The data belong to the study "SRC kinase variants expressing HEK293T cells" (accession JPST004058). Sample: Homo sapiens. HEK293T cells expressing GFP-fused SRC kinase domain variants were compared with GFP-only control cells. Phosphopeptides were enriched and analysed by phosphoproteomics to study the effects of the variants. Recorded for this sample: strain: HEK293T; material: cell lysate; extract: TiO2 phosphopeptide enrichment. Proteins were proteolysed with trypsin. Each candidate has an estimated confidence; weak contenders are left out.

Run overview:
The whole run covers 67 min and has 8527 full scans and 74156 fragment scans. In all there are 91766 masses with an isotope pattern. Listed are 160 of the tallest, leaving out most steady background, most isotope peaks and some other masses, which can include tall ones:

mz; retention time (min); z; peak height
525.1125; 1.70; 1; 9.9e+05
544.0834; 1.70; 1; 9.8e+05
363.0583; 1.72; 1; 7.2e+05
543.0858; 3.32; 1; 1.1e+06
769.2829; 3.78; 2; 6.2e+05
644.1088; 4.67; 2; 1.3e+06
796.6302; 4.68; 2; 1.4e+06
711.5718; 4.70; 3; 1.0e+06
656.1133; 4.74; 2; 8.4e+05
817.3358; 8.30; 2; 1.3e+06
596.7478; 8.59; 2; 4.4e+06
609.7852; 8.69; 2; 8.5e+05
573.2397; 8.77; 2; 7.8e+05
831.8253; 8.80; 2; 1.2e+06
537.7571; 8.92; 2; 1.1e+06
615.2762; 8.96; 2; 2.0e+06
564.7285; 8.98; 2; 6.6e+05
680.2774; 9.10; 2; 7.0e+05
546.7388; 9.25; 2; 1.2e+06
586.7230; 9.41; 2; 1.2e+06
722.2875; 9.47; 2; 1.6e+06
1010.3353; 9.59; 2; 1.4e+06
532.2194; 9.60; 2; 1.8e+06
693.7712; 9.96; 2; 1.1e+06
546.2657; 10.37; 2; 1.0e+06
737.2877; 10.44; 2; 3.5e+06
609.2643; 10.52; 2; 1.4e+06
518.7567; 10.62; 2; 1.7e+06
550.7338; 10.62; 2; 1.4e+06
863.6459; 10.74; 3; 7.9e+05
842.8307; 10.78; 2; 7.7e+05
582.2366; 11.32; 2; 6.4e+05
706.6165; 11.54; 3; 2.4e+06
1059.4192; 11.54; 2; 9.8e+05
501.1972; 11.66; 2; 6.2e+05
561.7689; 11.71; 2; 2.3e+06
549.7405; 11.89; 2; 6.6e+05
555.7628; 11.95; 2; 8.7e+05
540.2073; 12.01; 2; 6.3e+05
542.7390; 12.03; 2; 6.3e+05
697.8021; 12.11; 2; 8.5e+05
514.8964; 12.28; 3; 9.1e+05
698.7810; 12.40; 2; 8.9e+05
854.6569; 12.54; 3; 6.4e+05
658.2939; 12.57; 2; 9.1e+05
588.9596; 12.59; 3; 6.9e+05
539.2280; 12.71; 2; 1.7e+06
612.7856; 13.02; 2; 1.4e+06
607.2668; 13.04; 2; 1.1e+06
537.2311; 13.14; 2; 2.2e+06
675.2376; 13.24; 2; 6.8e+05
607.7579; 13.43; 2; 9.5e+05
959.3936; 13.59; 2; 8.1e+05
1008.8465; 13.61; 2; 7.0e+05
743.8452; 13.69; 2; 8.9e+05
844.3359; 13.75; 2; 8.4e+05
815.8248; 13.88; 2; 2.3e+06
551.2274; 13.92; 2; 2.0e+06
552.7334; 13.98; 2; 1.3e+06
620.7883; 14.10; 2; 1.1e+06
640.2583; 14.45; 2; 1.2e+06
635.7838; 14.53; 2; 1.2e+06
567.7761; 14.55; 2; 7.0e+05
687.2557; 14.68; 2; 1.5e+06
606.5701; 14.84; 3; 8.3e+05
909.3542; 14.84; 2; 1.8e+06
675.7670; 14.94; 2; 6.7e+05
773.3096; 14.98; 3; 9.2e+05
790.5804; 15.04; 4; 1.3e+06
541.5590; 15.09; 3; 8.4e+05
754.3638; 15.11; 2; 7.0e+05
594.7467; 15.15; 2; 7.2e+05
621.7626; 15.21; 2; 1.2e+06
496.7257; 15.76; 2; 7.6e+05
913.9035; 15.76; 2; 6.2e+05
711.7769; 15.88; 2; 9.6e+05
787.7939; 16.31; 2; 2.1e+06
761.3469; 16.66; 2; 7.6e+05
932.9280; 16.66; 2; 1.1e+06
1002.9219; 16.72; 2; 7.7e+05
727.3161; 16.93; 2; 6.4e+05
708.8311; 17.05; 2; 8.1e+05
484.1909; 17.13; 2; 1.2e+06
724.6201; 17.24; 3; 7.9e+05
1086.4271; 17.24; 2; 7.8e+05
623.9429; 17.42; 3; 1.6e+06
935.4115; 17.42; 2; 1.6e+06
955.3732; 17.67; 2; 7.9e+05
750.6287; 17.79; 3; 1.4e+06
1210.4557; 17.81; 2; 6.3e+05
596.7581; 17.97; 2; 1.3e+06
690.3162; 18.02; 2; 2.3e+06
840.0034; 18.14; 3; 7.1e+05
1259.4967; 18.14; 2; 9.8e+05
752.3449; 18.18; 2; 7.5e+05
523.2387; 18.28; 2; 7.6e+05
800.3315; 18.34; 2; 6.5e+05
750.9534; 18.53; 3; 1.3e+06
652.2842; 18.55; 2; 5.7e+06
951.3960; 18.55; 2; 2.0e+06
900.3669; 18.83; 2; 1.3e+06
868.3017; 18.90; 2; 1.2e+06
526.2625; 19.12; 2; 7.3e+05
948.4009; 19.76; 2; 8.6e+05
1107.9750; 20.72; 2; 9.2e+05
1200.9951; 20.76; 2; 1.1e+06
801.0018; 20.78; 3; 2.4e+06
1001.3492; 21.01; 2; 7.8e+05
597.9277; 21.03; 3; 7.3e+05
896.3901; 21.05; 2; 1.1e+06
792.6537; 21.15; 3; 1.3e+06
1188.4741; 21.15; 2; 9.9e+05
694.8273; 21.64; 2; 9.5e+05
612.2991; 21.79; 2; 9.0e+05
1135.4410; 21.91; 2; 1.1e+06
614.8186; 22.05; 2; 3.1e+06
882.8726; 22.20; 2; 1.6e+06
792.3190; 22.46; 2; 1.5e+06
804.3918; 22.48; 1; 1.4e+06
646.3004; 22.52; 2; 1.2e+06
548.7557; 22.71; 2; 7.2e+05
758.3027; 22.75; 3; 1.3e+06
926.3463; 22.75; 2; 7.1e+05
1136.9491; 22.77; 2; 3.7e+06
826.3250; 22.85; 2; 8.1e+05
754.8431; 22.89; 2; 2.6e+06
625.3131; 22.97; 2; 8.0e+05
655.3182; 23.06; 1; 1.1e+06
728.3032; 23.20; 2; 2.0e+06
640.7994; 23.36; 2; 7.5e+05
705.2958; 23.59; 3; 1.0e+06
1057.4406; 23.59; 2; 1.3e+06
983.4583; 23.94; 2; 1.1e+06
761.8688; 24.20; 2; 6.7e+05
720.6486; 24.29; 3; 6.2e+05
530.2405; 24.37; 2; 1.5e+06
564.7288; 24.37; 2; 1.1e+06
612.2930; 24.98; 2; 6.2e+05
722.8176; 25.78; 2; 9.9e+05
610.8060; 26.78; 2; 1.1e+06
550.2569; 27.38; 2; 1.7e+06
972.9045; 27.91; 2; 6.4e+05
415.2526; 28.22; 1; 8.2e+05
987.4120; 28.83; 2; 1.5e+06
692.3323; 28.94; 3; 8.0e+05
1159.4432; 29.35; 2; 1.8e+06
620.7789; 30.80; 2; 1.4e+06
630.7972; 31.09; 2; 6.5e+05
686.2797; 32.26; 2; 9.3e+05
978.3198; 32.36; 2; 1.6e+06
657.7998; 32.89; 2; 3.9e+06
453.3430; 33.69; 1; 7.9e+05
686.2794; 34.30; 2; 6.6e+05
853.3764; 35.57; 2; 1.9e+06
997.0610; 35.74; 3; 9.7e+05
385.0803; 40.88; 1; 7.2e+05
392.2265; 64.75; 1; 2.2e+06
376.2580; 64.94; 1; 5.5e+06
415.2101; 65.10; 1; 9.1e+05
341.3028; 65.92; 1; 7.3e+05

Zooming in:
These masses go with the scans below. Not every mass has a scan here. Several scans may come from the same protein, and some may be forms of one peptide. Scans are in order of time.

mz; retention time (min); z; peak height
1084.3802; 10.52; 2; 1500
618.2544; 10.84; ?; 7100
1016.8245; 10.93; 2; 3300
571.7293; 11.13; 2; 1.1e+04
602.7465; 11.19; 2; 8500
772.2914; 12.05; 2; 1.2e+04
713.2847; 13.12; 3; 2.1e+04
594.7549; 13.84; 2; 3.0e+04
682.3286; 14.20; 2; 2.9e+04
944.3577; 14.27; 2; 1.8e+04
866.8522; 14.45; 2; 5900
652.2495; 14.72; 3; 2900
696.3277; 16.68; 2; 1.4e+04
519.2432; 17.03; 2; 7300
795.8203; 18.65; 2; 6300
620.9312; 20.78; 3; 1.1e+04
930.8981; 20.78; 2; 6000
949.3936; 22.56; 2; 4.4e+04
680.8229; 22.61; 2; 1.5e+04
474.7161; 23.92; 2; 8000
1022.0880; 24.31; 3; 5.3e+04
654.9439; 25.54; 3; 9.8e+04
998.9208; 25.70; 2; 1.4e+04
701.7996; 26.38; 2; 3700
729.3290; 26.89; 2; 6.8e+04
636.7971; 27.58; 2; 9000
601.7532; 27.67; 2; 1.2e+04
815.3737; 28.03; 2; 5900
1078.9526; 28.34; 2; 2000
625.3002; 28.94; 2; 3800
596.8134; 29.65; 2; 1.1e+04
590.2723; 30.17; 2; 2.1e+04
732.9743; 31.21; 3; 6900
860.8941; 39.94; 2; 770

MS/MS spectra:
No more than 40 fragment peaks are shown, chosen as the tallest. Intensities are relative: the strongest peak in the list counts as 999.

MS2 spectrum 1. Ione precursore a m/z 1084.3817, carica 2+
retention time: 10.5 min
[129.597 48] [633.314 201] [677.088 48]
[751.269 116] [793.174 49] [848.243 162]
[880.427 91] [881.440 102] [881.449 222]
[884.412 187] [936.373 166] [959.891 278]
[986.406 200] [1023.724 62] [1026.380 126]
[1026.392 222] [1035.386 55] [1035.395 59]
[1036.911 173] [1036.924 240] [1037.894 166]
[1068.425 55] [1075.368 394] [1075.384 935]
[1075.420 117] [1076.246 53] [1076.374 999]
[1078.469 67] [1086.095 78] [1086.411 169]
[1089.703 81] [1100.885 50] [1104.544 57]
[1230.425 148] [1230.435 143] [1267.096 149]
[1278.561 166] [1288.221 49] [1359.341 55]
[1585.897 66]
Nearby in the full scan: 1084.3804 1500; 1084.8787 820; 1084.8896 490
Best candidate: EHS(ph)PDSDAYNS(ph)GDDKNEK - 45%; else EHS(ph)PDSDAY(ph)NSGDDKNEK - 10%
Peak identities for the first candidate: {"633.31": "y5", "848.24": "b7", "1035.39": "parent-H3PO4++", "1075.37": "parent-H2O++", "1086.41": "y9"}

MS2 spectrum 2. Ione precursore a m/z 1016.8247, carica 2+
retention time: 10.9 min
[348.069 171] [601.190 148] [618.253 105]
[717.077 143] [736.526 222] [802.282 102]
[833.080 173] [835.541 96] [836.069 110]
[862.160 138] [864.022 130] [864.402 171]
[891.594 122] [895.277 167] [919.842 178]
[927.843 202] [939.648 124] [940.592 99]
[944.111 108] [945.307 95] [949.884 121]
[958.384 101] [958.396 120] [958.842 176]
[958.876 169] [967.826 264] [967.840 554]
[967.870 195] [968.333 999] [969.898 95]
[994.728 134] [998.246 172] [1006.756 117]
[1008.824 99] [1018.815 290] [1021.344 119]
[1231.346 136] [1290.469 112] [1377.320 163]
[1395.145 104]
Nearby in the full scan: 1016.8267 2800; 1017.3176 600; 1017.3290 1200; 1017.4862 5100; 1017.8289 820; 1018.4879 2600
Best candidate: none found

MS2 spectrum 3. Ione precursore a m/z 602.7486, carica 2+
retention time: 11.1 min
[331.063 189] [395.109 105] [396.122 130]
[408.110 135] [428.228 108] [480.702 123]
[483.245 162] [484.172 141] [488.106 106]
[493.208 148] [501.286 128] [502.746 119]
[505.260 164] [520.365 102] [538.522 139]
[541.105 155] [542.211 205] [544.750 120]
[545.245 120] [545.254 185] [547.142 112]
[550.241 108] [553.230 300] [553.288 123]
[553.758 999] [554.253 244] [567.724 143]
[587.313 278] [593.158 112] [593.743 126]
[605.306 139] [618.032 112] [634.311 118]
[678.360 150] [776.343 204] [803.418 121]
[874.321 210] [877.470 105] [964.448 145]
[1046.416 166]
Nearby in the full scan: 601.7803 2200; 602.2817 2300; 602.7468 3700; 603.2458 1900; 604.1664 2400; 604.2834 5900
Best candidate: ASY(ph)DTSAPNAK - 50%
Peak identities: {"547.14": "int. SY(ph)DT", "553.76": "parent-H3PO4++", "587.31": "y6", "593.74": "parent-H2O++", "1046.42": "y9"}

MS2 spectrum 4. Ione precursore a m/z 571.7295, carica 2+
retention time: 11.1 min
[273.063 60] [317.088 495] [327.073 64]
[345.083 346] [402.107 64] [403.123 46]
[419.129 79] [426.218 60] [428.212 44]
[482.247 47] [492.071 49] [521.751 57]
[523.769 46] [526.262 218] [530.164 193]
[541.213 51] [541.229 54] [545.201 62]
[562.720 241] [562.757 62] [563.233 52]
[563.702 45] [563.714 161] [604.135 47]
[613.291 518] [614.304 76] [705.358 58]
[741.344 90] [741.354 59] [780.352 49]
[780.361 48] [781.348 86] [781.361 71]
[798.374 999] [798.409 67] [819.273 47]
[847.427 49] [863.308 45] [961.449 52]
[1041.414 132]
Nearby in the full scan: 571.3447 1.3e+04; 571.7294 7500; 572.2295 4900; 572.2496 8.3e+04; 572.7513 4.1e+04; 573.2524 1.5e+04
Best candidate: TY(ph)GQSTYSR - 99%
Peak identities: {"317.09": "a2", "327.07": "b2-H2O", "345.08": "b2", "402.11": "b3", "526.26": "y4", "530.16": "b4", "562.72": "parent-H2O++", "613.29": "y5", "741.35": "y6", "780.36": "y7-H2O", "781.35": "y7-NH3", "798.37": "y7", "1041.41": "y8"}

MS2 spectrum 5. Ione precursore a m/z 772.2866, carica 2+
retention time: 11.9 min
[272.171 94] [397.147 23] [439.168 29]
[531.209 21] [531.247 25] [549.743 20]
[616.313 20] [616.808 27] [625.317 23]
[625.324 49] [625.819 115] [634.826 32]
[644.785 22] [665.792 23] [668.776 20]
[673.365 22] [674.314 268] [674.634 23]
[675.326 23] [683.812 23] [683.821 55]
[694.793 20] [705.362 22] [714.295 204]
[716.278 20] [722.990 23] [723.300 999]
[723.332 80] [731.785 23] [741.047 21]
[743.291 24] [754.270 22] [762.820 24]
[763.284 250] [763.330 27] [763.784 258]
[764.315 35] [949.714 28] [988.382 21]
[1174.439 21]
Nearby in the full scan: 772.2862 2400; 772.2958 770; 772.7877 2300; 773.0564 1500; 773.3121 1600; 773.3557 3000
Best candidate: not identified

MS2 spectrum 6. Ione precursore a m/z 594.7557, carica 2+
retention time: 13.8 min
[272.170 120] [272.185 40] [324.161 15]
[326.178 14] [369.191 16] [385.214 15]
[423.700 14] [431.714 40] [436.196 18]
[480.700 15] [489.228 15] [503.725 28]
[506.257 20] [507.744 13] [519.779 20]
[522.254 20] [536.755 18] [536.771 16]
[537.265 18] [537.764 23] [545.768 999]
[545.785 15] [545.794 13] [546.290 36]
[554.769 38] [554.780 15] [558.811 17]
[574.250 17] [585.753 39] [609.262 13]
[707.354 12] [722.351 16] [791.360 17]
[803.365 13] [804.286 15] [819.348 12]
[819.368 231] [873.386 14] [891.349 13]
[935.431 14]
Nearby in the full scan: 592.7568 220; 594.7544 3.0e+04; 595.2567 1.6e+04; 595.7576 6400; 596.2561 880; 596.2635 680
Best candidate: IDRDSYS(ph)PR - 90%
Peak identities: {"272.17": "y2", "385.21": "b3", "431.71": "y7-H3PO4++", "480.70": "y7++", "489.23": "y8-H3PO4++", "545.77": "parent-H3PO4++", "585.75": "parent-H2O++", "804.29": "y6", "819.37": "b7-H3PO4"}

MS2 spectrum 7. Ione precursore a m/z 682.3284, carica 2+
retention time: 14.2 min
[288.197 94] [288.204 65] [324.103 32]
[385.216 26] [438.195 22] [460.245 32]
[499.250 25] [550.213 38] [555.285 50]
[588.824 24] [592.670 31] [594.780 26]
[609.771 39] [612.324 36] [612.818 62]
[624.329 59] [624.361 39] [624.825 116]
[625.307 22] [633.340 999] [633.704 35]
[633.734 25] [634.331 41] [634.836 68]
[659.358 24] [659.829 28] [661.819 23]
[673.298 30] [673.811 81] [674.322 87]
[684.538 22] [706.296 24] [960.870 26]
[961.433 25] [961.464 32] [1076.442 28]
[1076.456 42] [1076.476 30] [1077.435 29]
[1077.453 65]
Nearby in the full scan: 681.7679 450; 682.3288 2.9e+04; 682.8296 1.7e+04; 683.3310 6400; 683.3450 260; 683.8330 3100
Best candidate: RS(ph)PERPTGDLR - 98%
Peak identities: {"288.20": "y2", "324.10": "b2", "385.22": "y3-H2O", "460.25": "y4", "550.21": "b4", "555.29": "y10-H3PO4++", "633.34": "parent-H3PO4++", "673.81": "parent-NH3++", "706.30": "b5", "961.43": "b8", "1076.46": "b9"}

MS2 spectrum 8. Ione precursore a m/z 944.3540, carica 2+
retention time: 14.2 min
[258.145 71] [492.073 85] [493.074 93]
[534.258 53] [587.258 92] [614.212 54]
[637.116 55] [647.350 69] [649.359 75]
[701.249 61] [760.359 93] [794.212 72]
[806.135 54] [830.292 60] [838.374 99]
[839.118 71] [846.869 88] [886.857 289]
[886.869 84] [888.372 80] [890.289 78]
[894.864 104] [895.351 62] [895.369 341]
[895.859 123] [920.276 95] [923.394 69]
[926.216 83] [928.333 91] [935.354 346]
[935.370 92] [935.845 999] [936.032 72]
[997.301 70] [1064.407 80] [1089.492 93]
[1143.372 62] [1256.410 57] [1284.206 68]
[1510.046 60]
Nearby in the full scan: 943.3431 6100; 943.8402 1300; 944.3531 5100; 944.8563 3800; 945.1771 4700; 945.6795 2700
Best candidate: QINYKEDS(ph)ES(ph)DGSQK - 60%; else QINYKEDS(ph)ESDGS(ph)QK - 25%
Peak identities for the first candidate: {"258.15": "y2-NH3", "647.35": "b5", "701.25": "y6", "830.29": "y7", "895.37": "parent-H3PO4++", "935.35": "parent-H2O++", "935.85": "parent-NH3++", "1089.49": "b9-H3PO4", "1143.37": "y10-H3PO4"}

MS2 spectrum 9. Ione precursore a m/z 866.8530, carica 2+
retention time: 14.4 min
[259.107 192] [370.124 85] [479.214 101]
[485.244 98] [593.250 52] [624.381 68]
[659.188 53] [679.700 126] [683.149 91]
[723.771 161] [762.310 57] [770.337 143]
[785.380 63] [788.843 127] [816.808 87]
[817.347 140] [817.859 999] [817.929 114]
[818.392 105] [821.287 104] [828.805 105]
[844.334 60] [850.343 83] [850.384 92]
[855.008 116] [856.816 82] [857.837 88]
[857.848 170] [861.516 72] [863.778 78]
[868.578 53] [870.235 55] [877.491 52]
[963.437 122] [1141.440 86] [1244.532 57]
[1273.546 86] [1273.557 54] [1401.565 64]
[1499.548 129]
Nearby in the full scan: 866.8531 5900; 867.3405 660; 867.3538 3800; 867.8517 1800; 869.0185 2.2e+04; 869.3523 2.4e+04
Best candidate: S(ph)ERTESLEAGDDESK - 45%; else SERTES(ph)LEAGDDESK - 30%; else SERT(ph)ESLEAGDDESK - 15%
Peak identities for the first candidate: {"593.25": "y5", "785.38": "b7-H3PO4", "817.86": "parent-H3PO4++", "850.34": "y8", "857.85": "parent-H2O++", "963.44": "y9", "1401.57": "b13-H3PO4", "1499.55": "b13"}

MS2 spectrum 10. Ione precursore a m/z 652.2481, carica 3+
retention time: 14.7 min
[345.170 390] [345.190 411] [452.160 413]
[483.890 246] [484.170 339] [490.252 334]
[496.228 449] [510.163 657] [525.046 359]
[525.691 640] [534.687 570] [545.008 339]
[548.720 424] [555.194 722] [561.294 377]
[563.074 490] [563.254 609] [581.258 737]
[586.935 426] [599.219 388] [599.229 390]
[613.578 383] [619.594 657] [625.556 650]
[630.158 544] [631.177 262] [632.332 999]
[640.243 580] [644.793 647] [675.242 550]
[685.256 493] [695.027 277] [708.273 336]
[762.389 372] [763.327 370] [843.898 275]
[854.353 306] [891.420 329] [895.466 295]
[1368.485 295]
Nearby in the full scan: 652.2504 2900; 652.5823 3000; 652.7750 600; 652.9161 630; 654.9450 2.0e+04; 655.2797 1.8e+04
Best candidate: SKGDS(ph)DIS(ph)DEEAAQQSK - 45%; else S(ph)KGDSDIS(ph)DEEAAQQSK - 25%; else S(ph)KGDS(ph)DISDEEAAQQSK - 20%
Peak identities for the first candidate: {"345.17": "y3-NH3", "484.17": "b9-H3PO4++", "490.25": "y4", "561.29": "y5", "619.59": "parent-H3PO4+++", "632.33": "y6"}

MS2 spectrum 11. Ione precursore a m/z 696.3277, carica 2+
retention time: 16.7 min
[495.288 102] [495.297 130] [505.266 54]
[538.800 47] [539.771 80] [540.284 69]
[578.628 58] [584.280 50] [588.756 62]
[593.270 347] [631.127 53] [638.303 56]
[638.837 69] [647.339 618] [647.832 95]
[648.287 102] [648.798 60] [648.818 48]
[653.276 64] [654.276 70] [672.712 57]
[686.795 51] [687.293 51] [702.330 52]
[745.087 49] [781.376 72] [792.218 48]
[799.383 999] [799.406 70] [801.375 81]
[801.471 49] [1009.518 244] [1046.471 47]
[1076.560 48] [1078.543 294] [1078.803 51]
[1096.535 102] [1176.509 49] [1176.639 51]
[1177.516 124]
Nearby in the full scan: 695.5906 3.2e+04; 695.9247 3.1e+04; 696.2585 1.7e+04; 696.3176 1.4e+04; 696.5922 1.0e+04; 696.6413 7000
Best candidate: SKS(ph)PLPPEEEAK - 90%
Peak identities: {"495.30": "b5-H3PO4", "505.27": "y9++", "539.77": "y10-H3PO4++", "588.76": "y10++", "593.27": "b5", "647.34": "parent-H3PO4++", "653.28": "int. PPEEEA", "702.33": "y6", "781.38": "y7-H2O", "799.38": "y7", "1009.52": "y9", "1078.54": "y10-H3PO4", "1176.51": "y10"}

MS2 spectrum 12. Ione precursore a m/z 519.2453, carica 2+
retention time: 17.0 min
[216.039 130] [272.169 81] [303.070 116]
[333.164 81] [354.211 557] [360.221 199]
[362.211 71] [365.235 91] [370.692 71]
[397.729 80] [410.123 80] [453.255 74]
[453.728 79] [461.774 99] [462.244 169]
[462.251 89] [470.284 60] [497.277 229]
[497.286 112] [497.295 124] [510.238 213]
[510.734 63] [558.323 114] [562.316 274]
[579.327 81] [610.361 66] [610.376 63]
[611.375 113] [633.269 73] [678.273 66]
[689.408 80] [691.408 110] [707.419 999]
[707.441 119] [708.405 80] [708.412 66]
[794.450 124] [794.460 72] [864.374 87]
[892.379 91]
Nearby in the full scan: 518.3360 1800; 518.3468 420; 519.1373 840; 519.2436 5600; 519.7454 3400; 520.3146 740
Best candidate: Y(ph)SPLHNVK - 95%
Peak identities: {"216.04": "a1", "303.07": "a2", "354.21": "y6++", "360.22": "y3", "397.73": "y7++", "462.24": "int. PLHN", "497.29": "y4", "510.24": "parent-H2O++", "510.73": "parent-NH3++", "610.36": "y5", "678.27": "b5", "707.42": "y6", "794.45": "y7"}

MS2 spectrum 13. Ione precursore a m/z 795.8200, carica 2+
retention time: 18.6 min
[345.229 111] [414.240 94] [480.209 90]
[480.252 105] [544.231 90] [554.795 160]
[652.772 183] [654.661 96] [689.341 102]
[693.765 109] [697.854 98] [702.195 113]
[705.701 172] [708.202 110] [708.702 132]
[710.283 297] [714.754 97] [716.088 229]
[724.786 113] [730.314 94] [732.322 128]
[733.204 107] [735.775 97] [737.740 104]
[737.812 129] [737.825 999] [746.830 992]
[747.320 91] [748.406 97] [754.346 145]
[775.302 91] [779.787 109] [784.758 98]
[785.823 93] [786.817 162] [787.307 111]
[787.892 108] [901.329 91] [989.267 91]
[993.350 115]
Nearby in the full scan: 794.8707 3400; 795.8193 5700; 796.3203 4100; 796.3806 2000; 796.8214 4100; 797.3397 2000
Best candidate: GNDPLTSS(ph)PGRS(ph)SR - 30%; else GNDPLTSS(ph)PGRSS(ph)R - 25%; else GNDPLTSSPGRS(ph)S(ph)R - 10%; else GNDPLTS(ph)SPGRS(ph)SR - 5%
Peak identities for the first candidate: {"480.21": "b5-NH3", "652.77": "y11++", "710.28": "y12++", "746.83": "parent-H3PO4++", "754.35": "b8-H3PO4", "786.82": "parent-H2O++", "787.31": "parent-NH3++", "993.35": "y8"}

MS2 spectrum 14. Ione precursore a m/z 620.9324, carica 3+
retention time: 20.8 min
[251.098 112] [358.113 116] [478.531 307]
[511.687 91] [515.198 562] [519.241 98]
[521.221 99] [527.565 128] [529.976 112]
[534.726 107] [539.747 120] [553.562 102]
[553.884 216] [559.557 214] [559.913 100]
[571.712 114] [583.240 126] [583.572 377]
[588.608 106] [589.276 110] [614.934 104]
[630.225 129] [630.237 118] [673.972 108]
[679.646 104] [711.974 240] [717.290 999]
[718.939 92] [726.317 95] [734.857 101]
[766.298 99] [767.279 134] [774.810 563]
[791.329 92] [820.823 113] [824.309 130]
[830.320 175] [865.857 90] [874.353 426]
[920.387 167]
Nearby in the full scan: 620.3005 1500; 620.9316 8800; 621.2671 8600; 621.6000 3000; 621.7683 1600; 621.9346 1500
Best candidate: LAQDPY(ph)RLGHDPY(ph)R - 99%
Peak identities: {"515.20": "y3", "519.24": "b8++", "559.56": "y12+++", "614.93": "parent-H2O+++", "630.23": "y4", "717.29": "y10++", "766.30": "y11-NH3++", "767.28": "y5", "774.81": "y11++", "824.31": "y6", "830.32": "y12-NH3++", "874.35": "y13++"}

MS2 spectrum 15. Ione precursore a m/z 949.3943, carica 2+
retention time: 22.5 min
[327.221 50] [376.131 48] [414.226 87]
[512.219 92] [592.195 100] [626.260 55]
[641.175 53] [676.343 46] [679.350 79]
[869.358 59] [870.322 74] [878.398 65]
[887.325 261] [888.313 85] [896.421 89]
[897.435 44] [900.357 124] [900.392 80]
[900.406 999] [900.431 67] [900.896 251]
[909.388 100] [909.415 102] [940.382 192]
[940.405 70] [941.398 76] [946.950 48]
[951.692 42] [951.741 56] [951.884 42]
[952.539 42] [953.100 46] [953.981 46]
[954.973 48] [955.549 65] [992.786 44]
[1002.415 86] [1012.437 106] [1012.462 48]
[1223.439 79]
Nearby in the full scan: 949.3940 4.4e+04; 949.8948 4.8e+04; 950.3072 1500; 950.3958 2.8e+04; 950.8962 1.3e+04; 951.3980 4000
Best candidate: RAETFAGYDC(cam)TNS(ph)PTK - 70%; else RAETFAGYDC(cam)TNSPT(ph)K - 10%; else RAETFAGYDC(cam)T(ph)NSPTK - 5%
Peak identities for the first candidate: {"376.13": "int. C(cam)TN", "512.22": "y4", "626.26": "y5", "676.34": "b6", "870.32": "y7-NH3", "887.33": "y7", "896.42": "b8", "900.41": "parent-H3PO4++", "940.38": "parent-H2O++"}

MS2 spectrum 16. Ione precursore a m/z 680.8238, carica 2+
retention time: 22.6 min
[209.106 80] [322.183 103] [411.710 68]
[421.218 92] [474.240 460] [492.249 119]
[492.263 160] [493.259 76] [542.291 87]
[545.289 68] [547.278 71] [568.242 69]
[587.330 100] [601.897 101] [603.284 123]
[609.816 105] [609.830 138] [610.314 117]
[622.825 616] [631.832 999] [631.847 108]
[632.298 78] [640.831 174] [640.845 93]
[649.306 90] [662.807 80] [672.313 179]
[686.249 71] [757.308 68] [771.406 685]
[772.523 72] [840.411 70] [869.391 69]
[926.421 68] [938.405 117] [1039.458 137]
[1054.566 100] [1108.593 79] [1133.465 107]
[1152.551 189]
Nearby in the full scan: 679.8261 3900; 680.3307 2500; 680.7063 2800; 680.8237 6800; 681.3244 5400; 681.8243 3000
Best candidate: HALTS(ph)PSLGGQGR - 98%
Peak identities: {"209.11": "b2", "322.18": "b3", "474.24": "y5", "492.26": "b5-H3PO4", "587.33": "y6", "603.28": "y12-H2O++", "631.83": "parent-H3PO4++", "672.31": "parent-NH3++", "771.41": "y8", "869.39": "b8-H2O", "926.42": "b9-H2O", "938.41": "y9", "1039.46": "y10", "1054.57": "y11-H3PO4", "1152.55": "y11"}

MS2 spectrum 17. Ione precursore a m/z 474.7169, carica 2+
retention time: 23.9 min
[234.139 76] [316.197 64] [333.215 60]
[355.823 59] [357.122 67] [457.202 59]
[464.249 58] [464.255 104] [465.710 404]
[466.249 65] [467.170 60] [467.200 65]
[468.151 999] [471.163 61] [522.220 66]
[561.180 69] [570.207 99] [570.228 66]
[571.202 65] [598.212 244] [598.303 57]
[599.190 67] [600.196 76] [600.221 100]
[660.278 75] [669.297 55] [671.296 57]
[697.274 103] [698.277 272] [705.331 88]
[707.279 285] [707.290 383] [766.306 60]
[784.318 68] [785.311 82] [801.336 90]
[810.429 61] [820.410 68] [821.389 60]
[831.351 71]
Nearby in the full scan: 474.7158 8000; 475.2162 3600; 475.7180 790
Best candidate: QLY(ph)MVSK - 99%
Peak identities: {"333.22": "y3", "357.12": "int. LY(ph)", "464.26": "y4", "465.71": "parent-H2O++", "467.17": "b3-H2O", "468.15": "b3-NH3", "561.18": "int. Y(ph)MVS", "598.21": "b4-H2O", "599.19": "b4-NH3", "697.27": "b5-H2O", "707.28": "y5", "784.32": "b6-H2O"}

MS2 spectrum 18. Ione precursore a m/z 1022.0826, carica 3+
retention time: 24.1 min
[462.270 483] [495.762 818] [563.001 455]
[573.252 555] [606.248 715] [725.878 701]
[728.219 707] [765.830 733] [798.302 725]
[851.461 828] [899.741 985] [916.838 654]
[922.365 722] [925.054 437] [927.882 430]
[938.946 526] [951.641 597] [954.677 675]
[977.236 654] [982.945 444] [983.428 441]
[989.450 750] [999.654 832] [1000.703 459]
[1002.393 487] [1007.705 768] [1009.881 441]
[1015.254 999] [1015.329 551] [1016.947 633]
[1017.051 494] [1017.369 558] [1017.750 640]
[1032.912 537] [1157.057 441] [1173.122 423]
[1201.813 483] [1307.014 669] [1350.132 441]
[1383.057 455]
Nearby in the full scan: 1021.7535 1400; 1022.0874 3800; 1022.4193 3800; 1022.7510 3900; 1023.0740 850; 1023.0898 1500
Best candidate: HAGS(ph)PPGSVEEPSPGGENSPGGGGS(ph)PC(cam)LSSR - 15%; else HAGSPPGSVEEPSPGGENS(ph)PGGGGS(ph)PC(cam)LSSR - 10%; else HAGSPPGS(ph)VEEPSPGGENSPGGGGS(ph)PC(cam)LSSR - 5%; else HAGSPPGSVEEPS(ph)PGGENSPGGGGS(ph)PC(cam)LSSR - 5%
Peak identities for the first candidate: {"462.27": "y4", "606.25": "y12++", "1032.91": "b22++"}

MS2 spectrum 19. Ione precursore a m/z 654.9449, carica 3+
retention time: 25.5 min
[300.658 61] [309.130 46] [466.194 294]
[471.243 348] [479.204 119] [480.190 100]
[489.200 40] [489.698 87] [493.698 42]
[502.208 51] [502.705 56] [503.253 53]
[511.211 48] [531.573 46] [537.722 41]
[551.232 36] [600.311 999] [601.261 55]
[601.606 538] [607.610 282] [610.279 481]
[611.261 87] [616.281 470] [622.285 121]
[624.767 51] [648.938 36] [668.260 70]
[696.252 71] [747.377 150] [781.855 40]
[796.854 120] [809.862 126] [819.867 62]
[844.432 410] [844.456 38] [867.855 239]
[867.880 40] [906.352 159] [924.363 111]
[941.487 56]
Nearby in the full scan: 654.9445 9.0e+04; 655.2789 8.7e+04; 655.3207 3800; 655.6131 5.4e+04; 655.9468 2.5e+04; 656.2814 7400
Best candidate: EVGGGHGC(cam)TS(ph)PPFPQEAR - 65%; else EVGGGHGC(cam)T(ph)SPPFPQEAR - 25%
Peak identities for the first candidate: {"300.66": "y5++", "309.13": "int. GGGH", "471.24": "y8++", "503.25": "y4", "511.21": "b11-H3PO4++", "600.31": "y5", "622.29": "parent-H3PO4+++", "648.94": "parent-H2O+++", "747.38": "y6", "844.43": "y7", "867.86": "y16++", "924.36": "b10-H3PO4", "941.49": "y8"}

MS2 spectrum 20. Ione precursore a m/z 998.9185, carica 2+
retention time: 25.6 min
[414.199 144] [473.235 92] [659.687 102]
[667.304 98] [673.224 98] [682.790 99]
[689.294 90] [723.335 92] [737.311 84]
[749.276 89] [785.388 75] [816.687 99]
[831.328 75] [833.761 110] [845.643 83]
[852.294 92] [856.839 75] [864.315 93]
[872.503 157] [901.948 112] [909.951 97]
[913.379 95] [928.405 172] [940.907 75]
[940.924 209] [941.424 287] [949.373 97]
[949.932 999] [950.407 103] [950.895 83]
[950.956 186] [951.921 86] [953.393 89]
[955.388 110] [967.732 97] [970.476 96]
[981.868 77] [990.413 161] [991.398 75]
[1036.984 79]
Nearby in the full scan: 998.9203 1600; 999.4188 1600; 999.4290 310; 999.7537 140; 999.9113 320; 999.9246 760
Best candidate: GNIETTS(ph)EDGQVFS(ph)PKK - 40%; else GNIET(ph)TSEDGQVFS(ph)PKK - 25%; else GNIETT(ph)SEDGQVFS(ph)PKK - 25%
Peak identities for the first candidate: {"414.20": "b4", "785.39": "y6", "856.84": "y14++", "872.50": "y8-H3PO4", "913.38": "y15++", "949.93": "parent-H3PO4++", "970.48": "y8", "990.41": "parent-NH3++"}

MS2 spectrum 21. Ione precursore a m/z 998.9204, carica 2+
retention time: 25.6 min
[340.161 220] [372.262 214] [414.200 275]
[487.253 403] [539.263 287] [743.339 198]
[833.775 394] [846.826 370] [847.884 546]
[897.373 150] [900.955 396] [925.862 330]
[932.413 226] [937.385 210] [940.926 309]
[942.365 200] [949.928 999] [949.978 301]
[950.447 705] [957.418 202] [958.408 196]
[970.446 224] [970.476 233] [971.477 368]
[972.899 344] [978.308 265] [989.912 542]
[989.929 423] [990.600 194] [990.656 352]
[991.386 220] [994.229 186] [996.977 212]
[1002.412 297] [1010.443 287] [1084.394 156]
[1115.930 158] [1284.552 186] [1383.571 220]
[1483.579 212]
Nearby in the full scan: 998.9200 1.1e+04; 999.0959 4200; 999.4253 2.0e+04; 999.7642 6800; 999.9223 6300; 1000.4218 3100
Best candidate: GNIET(ph)TSEDGQVFS(ph)PKK - 40%; else GNIETTS(ph)EDGQVFS(ph)PKK - 35%; else GNIETT(ph)SEDGQVFS(ph)PKK - 10%
Peak identities for the first candidate: {"372.26": "y3", "414.20": "b4", "539.26": "y4", "743.34": "y13-H3PO4++", "925.86": "b16++", "949.93": "parent-H3PO4++", "970.48": "y8", "989.91": "parent-H2O++", "1084.39": "b10", "1284.55": "y11-NH3"}

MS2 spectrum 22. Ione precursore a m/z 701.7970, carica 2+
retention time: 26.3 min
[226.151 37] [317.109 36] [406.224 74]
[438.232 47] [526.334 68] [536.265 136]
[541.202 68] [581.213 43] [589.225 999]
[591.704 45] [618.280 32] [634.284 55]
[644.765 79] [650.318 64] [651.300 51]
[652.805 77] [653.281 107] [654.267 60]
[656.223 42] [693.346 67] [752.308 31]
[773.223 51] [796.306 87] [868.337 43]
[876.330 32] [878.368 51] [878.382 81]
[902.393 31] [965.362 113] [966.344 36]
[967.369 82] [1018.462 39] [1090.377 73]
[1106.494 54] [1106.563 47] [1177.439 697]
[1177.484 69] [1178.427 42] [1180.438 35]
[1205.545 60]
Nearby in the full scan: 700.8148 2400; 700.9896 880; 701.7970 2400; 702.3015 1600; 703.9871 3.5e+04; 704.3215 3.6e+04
Best candidate: PKPDAY(ph)DMMVR - 98%
Peak identities: {"226.15": "b2", "438.23": "b4", "536.27": "y4", "589.23": "y9++", "644.77": "y10-NH3++", "651.30": "y5", "652.81": "parent-H3PO4++", "653.28": "y10++", "752.31": "b6", "773.22": "int. PDAY(ph)DM", "876.33": "y6-H2O", "965.36": "y7", "1177.44": "y9"}

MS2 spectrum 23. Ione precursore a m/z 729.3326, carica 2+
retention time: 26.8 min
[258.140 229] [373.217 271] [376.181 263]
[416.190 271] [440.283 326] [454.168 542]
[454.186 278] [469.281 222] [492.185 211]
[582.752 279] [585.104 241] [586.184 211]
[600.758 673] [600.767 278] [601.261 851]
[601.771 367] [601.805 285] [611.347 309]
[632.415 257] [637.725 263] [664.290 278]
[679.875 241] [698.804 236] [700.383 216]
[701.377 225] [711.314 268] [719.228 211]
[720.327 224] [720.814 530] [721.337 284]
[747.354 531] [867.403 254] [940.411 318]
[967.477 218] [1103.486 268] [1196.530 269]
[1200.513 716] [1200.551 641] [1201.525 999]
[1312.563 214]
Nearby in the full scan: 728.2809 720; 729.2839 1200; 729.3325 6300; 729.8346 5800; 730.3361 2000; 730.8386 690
Best candidate: KEPLY(ph)VGVDDDK - 99%
Peak identities: {"258.14": "b2", "492.19": "y4", "600.77": "y10++", "711.31": "b5", "720.33": "parent-H2O++", "720.81": "parent-NH3++", "747.35": "y7", "867.40": "b7", "1103.49": "y9", "1196.53": "b10", "1200.51": "y10", "1201.53": "y10 isotope"}

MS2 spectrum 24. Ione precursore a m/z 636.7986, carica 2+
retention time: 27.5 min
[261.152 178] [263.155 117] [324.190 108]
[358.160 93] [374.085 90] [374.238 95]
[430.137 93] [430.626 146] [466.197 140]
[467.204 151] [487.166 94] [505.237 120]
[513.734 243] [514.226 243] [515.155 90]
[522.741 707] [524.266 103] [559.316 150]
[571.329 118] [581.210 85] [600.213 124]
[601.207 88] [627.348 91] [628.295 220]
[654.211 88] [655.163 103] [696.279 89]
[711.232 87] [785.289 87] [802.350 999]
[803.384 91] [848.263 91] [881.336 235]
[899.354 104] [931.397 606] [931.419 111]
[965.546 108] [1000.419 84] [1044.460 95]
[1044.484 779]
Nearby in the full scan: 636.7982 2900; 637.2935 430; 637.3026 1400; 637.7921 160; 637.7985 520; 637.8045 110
Best candidate: EVLEY(ph)NAIGGK - 99%
Peak identities: {"261.15": "y3", "324.19": "b3-H2O", "374.24": "y4", "466.20": "y8++", "513.73": "y9-H2O++", "514.23": "y9-NH3++", "522.74": "y9++", "559.32": "y6", "628.30": "parent-NH3++", "802.35": "y7", "881.34": "b7-H2O", "899.35": "b7", "931.40": "y8", "1044.48": "y9"}

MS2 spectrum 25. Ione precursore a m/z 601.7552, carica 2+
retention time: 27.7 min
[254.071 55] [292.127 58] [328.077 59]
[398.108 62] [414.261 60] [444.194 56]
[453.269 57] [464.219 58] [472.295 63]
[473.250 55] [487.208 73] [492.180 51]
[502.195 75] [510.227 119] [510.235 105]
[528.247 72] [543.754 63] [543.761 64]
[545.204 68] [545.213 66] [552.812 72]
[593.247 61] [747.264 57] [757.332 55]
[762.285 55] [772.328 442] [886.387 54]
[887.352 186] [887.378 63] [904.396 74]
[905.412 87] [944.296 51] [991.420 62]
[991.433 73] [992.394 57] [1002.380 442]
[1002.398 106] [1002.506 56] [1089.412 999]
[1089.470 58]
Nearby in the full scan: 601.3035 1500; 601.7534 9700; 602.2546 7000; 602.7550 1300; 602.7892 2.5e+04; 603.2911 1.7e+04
Best candidate: LSDDFDS(ph)PVK - 99%
Peak identities: {"510.24": "y4", "545.21": "y9++", "593.25": "parent-NH3++", "762.29": "b7-H3PO4", "772.33": "y6", "887.35": "y7", "904.40": "y8-H3PO4", "991.43": "y9-H3PO4", "1002.38": "y8", "1089.41": "y9"}

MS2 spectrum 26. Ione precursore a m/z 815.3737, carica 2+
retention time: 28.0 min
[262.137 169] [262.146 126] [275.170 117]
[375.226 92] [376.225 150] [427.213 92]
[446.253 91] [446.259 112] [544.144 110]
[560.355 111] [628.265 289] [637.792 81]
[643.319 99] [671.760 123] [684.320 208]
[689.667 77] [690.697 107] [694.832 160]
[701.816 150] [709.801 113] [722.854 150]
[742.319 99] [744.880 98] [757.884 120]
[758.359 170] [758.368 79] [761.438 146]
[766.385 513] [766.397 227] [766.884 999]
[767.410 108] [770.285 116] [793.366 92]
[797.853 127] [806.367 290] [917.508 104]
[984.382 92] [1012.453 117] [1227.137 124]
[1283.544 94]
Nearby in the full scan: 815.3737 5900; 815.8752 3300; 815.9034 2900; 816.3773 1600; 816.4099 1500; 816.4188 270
Best candidate: DLESTS(ph)RDSLALDK - 45%; else DLES(ph)TSRDSLALDK - 30%; else DLEST(ph)SRDSLALDK - 10%
Peak identities for the first candidate: {"262.14": "y2", "375.23": "y3", "446.26": "y4", "628.27": "b11++", "742.32": "b13++", "766.39": "parent-H3PO4++", "806.37": "parent-H2O++", "917.51": "y8", "984.38": "b8"}

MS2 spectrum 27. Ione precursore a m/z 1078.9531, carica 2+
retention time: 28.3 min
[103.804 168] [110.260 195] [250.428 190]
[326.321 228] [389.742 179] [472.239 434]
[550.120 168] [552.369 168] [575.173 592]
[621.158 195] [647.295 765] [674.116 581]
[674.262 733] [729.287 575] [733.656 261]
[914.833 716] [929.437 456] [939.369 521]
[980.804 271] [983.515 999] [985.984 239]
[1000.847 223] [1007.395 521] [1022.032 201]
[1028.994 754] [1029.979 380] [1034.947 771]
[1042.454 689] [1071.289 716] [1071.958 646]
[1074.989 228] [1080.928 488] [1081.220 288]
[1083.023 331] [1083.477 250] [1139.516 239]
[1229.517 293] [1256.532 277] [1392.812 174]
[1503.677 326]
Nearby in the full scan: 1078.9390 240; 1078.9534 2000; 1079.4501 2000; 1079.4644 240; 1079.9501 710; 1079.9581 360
Best candidate: LSDTTEY(ph)QPILSSY(ph)SHR - 20%; else LSDTTEY(ph)QPILS(ph)SYSHR - 10%; else LSDTTEY(ph)QPILSS(ph)YSHR - 10%; else LSDTTEY(ph)QPILSSYS(ph)HR - 5%
Peak identities for the first candidate: {"647.30": "b6", "1029.98": "parent-H3PO4++", "1042.45": "y8", "1139.52": "y9"}

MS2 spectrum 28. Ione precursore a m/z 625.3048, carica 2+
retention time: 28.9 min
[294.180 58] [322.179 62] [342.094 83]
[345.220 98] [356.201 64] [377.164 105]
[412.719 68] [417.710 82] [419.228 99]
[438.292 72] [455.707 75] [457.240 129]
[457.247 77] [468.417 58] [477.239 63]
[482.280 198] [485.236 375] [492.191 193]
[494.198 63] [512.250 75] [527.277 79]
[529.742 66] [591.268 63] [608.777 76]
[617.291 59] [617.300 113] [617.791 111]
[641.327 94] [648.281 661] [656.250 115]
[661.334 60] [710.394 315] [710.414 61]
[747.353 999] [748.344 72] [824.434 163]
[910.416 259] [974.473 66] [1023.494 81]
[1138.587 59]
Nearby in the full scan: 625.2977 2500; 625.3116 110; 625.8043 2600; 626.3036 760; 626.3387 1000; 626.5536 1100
Best candidate: EPLYVGVDDDK - 99%
Peak identities: {"322.18": "b3-H2O", "377.16": "y3", "419.23": "int. YVGV", "455.71": "y8++", "485.24": "b4-H2O", "492.19": "y4", "512.25": "y9++", "591.27": "y5", "641.33": "b6-H2O", "648.28": "y6", "747.35": "y7", "910.42": "y8", "1023.49": "y9"}

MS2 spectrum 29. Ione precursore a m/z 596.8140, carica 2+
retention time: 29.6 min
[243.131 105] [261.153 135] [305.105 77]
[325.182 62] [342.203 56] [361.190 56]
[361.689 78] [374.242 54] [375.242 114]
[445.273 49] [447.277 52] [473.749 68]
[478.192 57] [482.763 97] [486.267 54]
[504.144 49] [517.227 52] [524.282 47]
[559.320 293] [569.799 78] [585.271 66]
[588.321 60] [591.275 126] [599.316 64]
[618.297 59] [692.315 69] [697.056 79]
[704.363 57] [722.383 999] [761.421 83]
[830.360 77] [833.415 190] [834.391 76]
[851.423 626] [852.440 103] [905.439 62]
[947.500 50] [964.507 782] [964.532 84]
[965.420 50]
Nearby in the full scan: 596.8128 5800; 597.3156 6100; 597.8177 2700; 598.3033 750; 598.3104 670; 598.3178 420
Against scan 24, the neutral mass is about 79.97 Da lighter. The peaks in common include that scan's y3, y4 and y6. Moved by the same mass, divided by the ion's charge: scan 24's y7 to 722.38, y8 to 851.42, y9 to 964.51, y9++ to 482.76.
Best candidate: EVLEYNAIGGK - 99%
Peak identities: {"261.15": "y3", "342.20": "b3", "361.69": "y7++", "374.24": "y4", "445.27": "y5", "473.75": "y9-H2O++", "478.19": "int. EYNA", "482.76": "y9++", "559.32": "y6", "722.38": "y7", "833.42": "y8-H2O", "834.39": "y8-NH3", "851.42": "y8", "947.50": "y9-NH3", "964.51": "y9"}

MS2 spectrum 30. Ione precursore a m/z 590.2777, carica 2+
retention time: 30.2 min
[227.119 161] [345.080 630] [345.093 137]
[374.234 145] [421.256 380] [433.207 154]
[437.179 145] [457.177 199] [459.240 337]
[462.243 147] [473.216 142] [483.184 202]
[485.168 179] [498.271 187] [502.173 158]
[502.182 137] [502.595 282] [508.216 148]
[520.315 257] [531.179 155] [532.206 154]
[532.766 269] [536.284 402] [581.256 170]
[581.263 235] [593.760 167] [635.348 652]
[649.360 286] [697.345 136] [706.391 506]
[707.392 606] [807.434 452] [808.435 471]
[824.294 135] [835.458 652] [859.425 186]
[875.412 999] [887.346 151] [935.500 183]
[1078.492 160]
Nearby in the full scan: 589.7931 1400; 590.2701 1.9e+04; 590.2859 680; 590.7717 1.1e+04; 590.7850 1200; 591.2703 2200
Best candidate: TY(ph)SVEYLPK - 85%
Peak identities: {"345.08": "b2", "520.32": "y4", "531.18": "b4", "581.26": "parent-H2O++", "649.36": "y5", "835.46": "y7", "1078.49": "y8"}

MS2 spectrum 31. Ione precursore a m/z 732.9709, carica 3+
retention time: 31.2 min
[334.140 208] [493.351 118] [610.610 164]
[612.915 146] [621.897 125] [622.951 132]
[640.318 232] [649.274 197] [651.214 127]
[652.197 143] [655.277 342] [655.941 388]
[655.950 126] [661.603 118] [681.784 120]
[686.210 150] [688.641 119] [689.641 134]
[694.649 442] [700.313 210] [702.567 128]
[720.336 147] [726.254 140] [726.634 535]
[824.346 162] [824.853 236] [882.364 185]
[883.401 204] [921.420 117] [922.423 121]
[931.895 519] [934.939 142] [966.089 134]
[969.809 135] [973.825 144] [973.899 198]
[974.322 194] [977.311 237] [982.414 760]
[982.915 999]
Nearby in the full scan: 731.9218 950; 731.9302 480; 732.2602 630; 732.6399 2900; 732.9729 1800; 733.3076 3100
Best candidate: none found

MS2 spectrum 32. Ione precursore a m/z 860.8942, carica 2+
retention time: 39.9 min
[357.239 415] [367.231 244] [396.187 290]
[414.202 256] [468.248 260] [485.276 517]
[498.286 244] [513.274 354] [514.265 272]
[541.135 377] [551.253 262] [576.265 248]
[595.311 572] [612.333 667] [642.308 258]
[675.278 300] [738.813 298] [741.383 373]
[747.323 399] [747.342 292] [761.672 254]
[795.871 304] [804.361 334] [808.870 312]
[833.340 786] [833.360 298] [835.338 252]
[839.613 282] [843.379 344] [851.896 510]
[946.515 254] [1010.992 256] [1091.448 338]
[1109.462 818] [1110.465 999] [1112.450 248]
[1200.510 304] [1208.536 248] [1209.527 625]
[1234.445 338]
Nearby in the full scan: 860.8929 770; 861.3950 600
Best candidate: LNEGVVEFASY(ph)GDLK - 98%
Peak identities: {"396.19": "b4-H2O", "414.20": "b4", "485.28": "a5", "513.27": "b5", "595.31": "b6-NH3", "612.33": "b6", "675.28": "y5", "738.81": "y13-NH3++", "741.38": "b7", "747.32": "y13++", "804.36": "y14++", "833.34": "y7", "851.90": "parent-H2O++", "1091.45": "y9-H2O", "1109.46": "y9", "1110.47": "y9 isotope", "1208.54": "y10"}

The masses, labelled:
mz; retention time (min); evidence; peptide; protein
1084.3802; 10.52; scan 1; EHS(ph)PDSDAYNS(ph)GDDKNEK (only a guess); ZC3H13, if the peptide is right
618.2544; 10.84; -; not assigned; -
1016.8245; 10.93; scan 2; not assigned; -
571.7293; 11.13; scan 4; TY(ph)GQSTYSR; PSMC2
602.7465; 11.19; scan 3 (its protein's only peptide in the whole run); ASY(ph)DTSAPNAK (uncertain); METTL14, if the peptide is right (rests on one peptide)
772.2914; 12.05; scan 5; not assigned; -
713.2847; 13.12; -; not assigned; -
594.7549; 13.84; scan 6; IDRDSYS(ph)PR; SCAF11
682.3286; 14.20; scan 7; RS(ph)PERPTGDLR; ZC3H13
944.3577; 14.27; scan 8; QINYKEDS(ph)ES(ph)DGSQK (site uncertain); RSF1
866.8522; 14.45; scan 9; S(ph)ERTESLEAGDDESK (site uncertain); a variant or close relative of ZC3H13
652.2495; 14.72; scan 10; SKGDS(ph)DIS(ph)DEEAAQQSK (site uncertain); ZC3H13
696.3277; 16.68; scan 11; SKS(ph)PLPPEEEAK; HNRNPUL2
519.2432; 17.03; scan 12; Y(ph)SPLHNVK; PREP
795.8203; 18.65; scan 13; GNDPLTSS(ph)PGRS(ph)SR (only a guess); MCM2, if the peptide is right
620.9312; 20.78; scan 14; LAQDPY(ph)RLGHDPY(ph)R; SON
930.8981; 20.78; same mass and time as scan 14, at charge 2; LAQDPY(ph)RLGHDPY(ph)R; SON
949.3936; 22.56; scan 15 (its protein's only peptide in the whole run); RAETFAGYDC(cam)TNS(ph)PTK (site uncertain); ARHGEF18 (rests on one peptide)
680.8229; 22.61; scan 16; HALTS(ph)PSLGGQGR; SAMD4B
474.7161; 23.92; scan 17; QLY(ph)MVSK; NSUN2
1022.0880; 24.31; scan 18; HAGS(ph)PPGSVEEPSPGGENSPGGGGS(ph)PC(cam)LSSR (only a guess); DNAAF2, if the peptide is right
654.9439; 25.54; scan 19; EVGGGHGC(cam)TS(ph)PPFPQEAR (site uncertain); LIN28B
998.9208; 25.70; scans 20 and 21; GNIET(ph)TSEDGQVFS(ph)PKK (site uncertain); ZC3H13
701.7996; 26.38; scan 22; PKPDAY(ph)DMMVR; NOP14
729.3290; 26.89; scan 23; KEPLY(ph)VGVDDDK; DDX18
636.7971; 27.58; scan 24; EVLEY(ph)NAIGGK; FDPS
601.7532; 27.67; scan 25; LSDDFDS(ph)PVK; RSF1
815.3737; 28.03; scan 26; DLESTS(ph)RDSLALDK (site uncertain); ZC3H13
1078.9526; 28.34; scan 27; LSDTTEY(ph)QPILSSY(ph)SHR (only a guess); RPRD2, if the peptide is right
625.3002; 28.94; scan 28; EPLYVGVDDDK; DDX18
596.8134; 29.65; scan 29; EVLEYNAIGGK; FDPS
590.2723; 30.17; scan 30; TY(ph)SVEYLPK; FLNB
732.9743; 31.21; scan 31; not assigned; -
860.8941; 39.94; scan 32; LNEGVVEFASY(ph)GDLK; SRSF5

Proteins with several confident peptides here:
- Scans 7, 9, 10, 20, 21 and 26: 5 peptides of Zinc finger CCCH domain-containing protein 13 (ZC3H13, Q5T200) or of its close relatives. Scan 1 may belong here too.
- Scans 8 and 25: 2 peptides of Remodeling and spacing factor 1 (RSF1, Q96T23). These scans cover residues 391-400 and 1214-1228 of its 1441 residues.
- Scans 23 and 28: 2 peptides of ATP-dependent RNA helicase DDX18 (DDX18, Q9NVP1). These scans cover residues 381-392 of its 670 residues.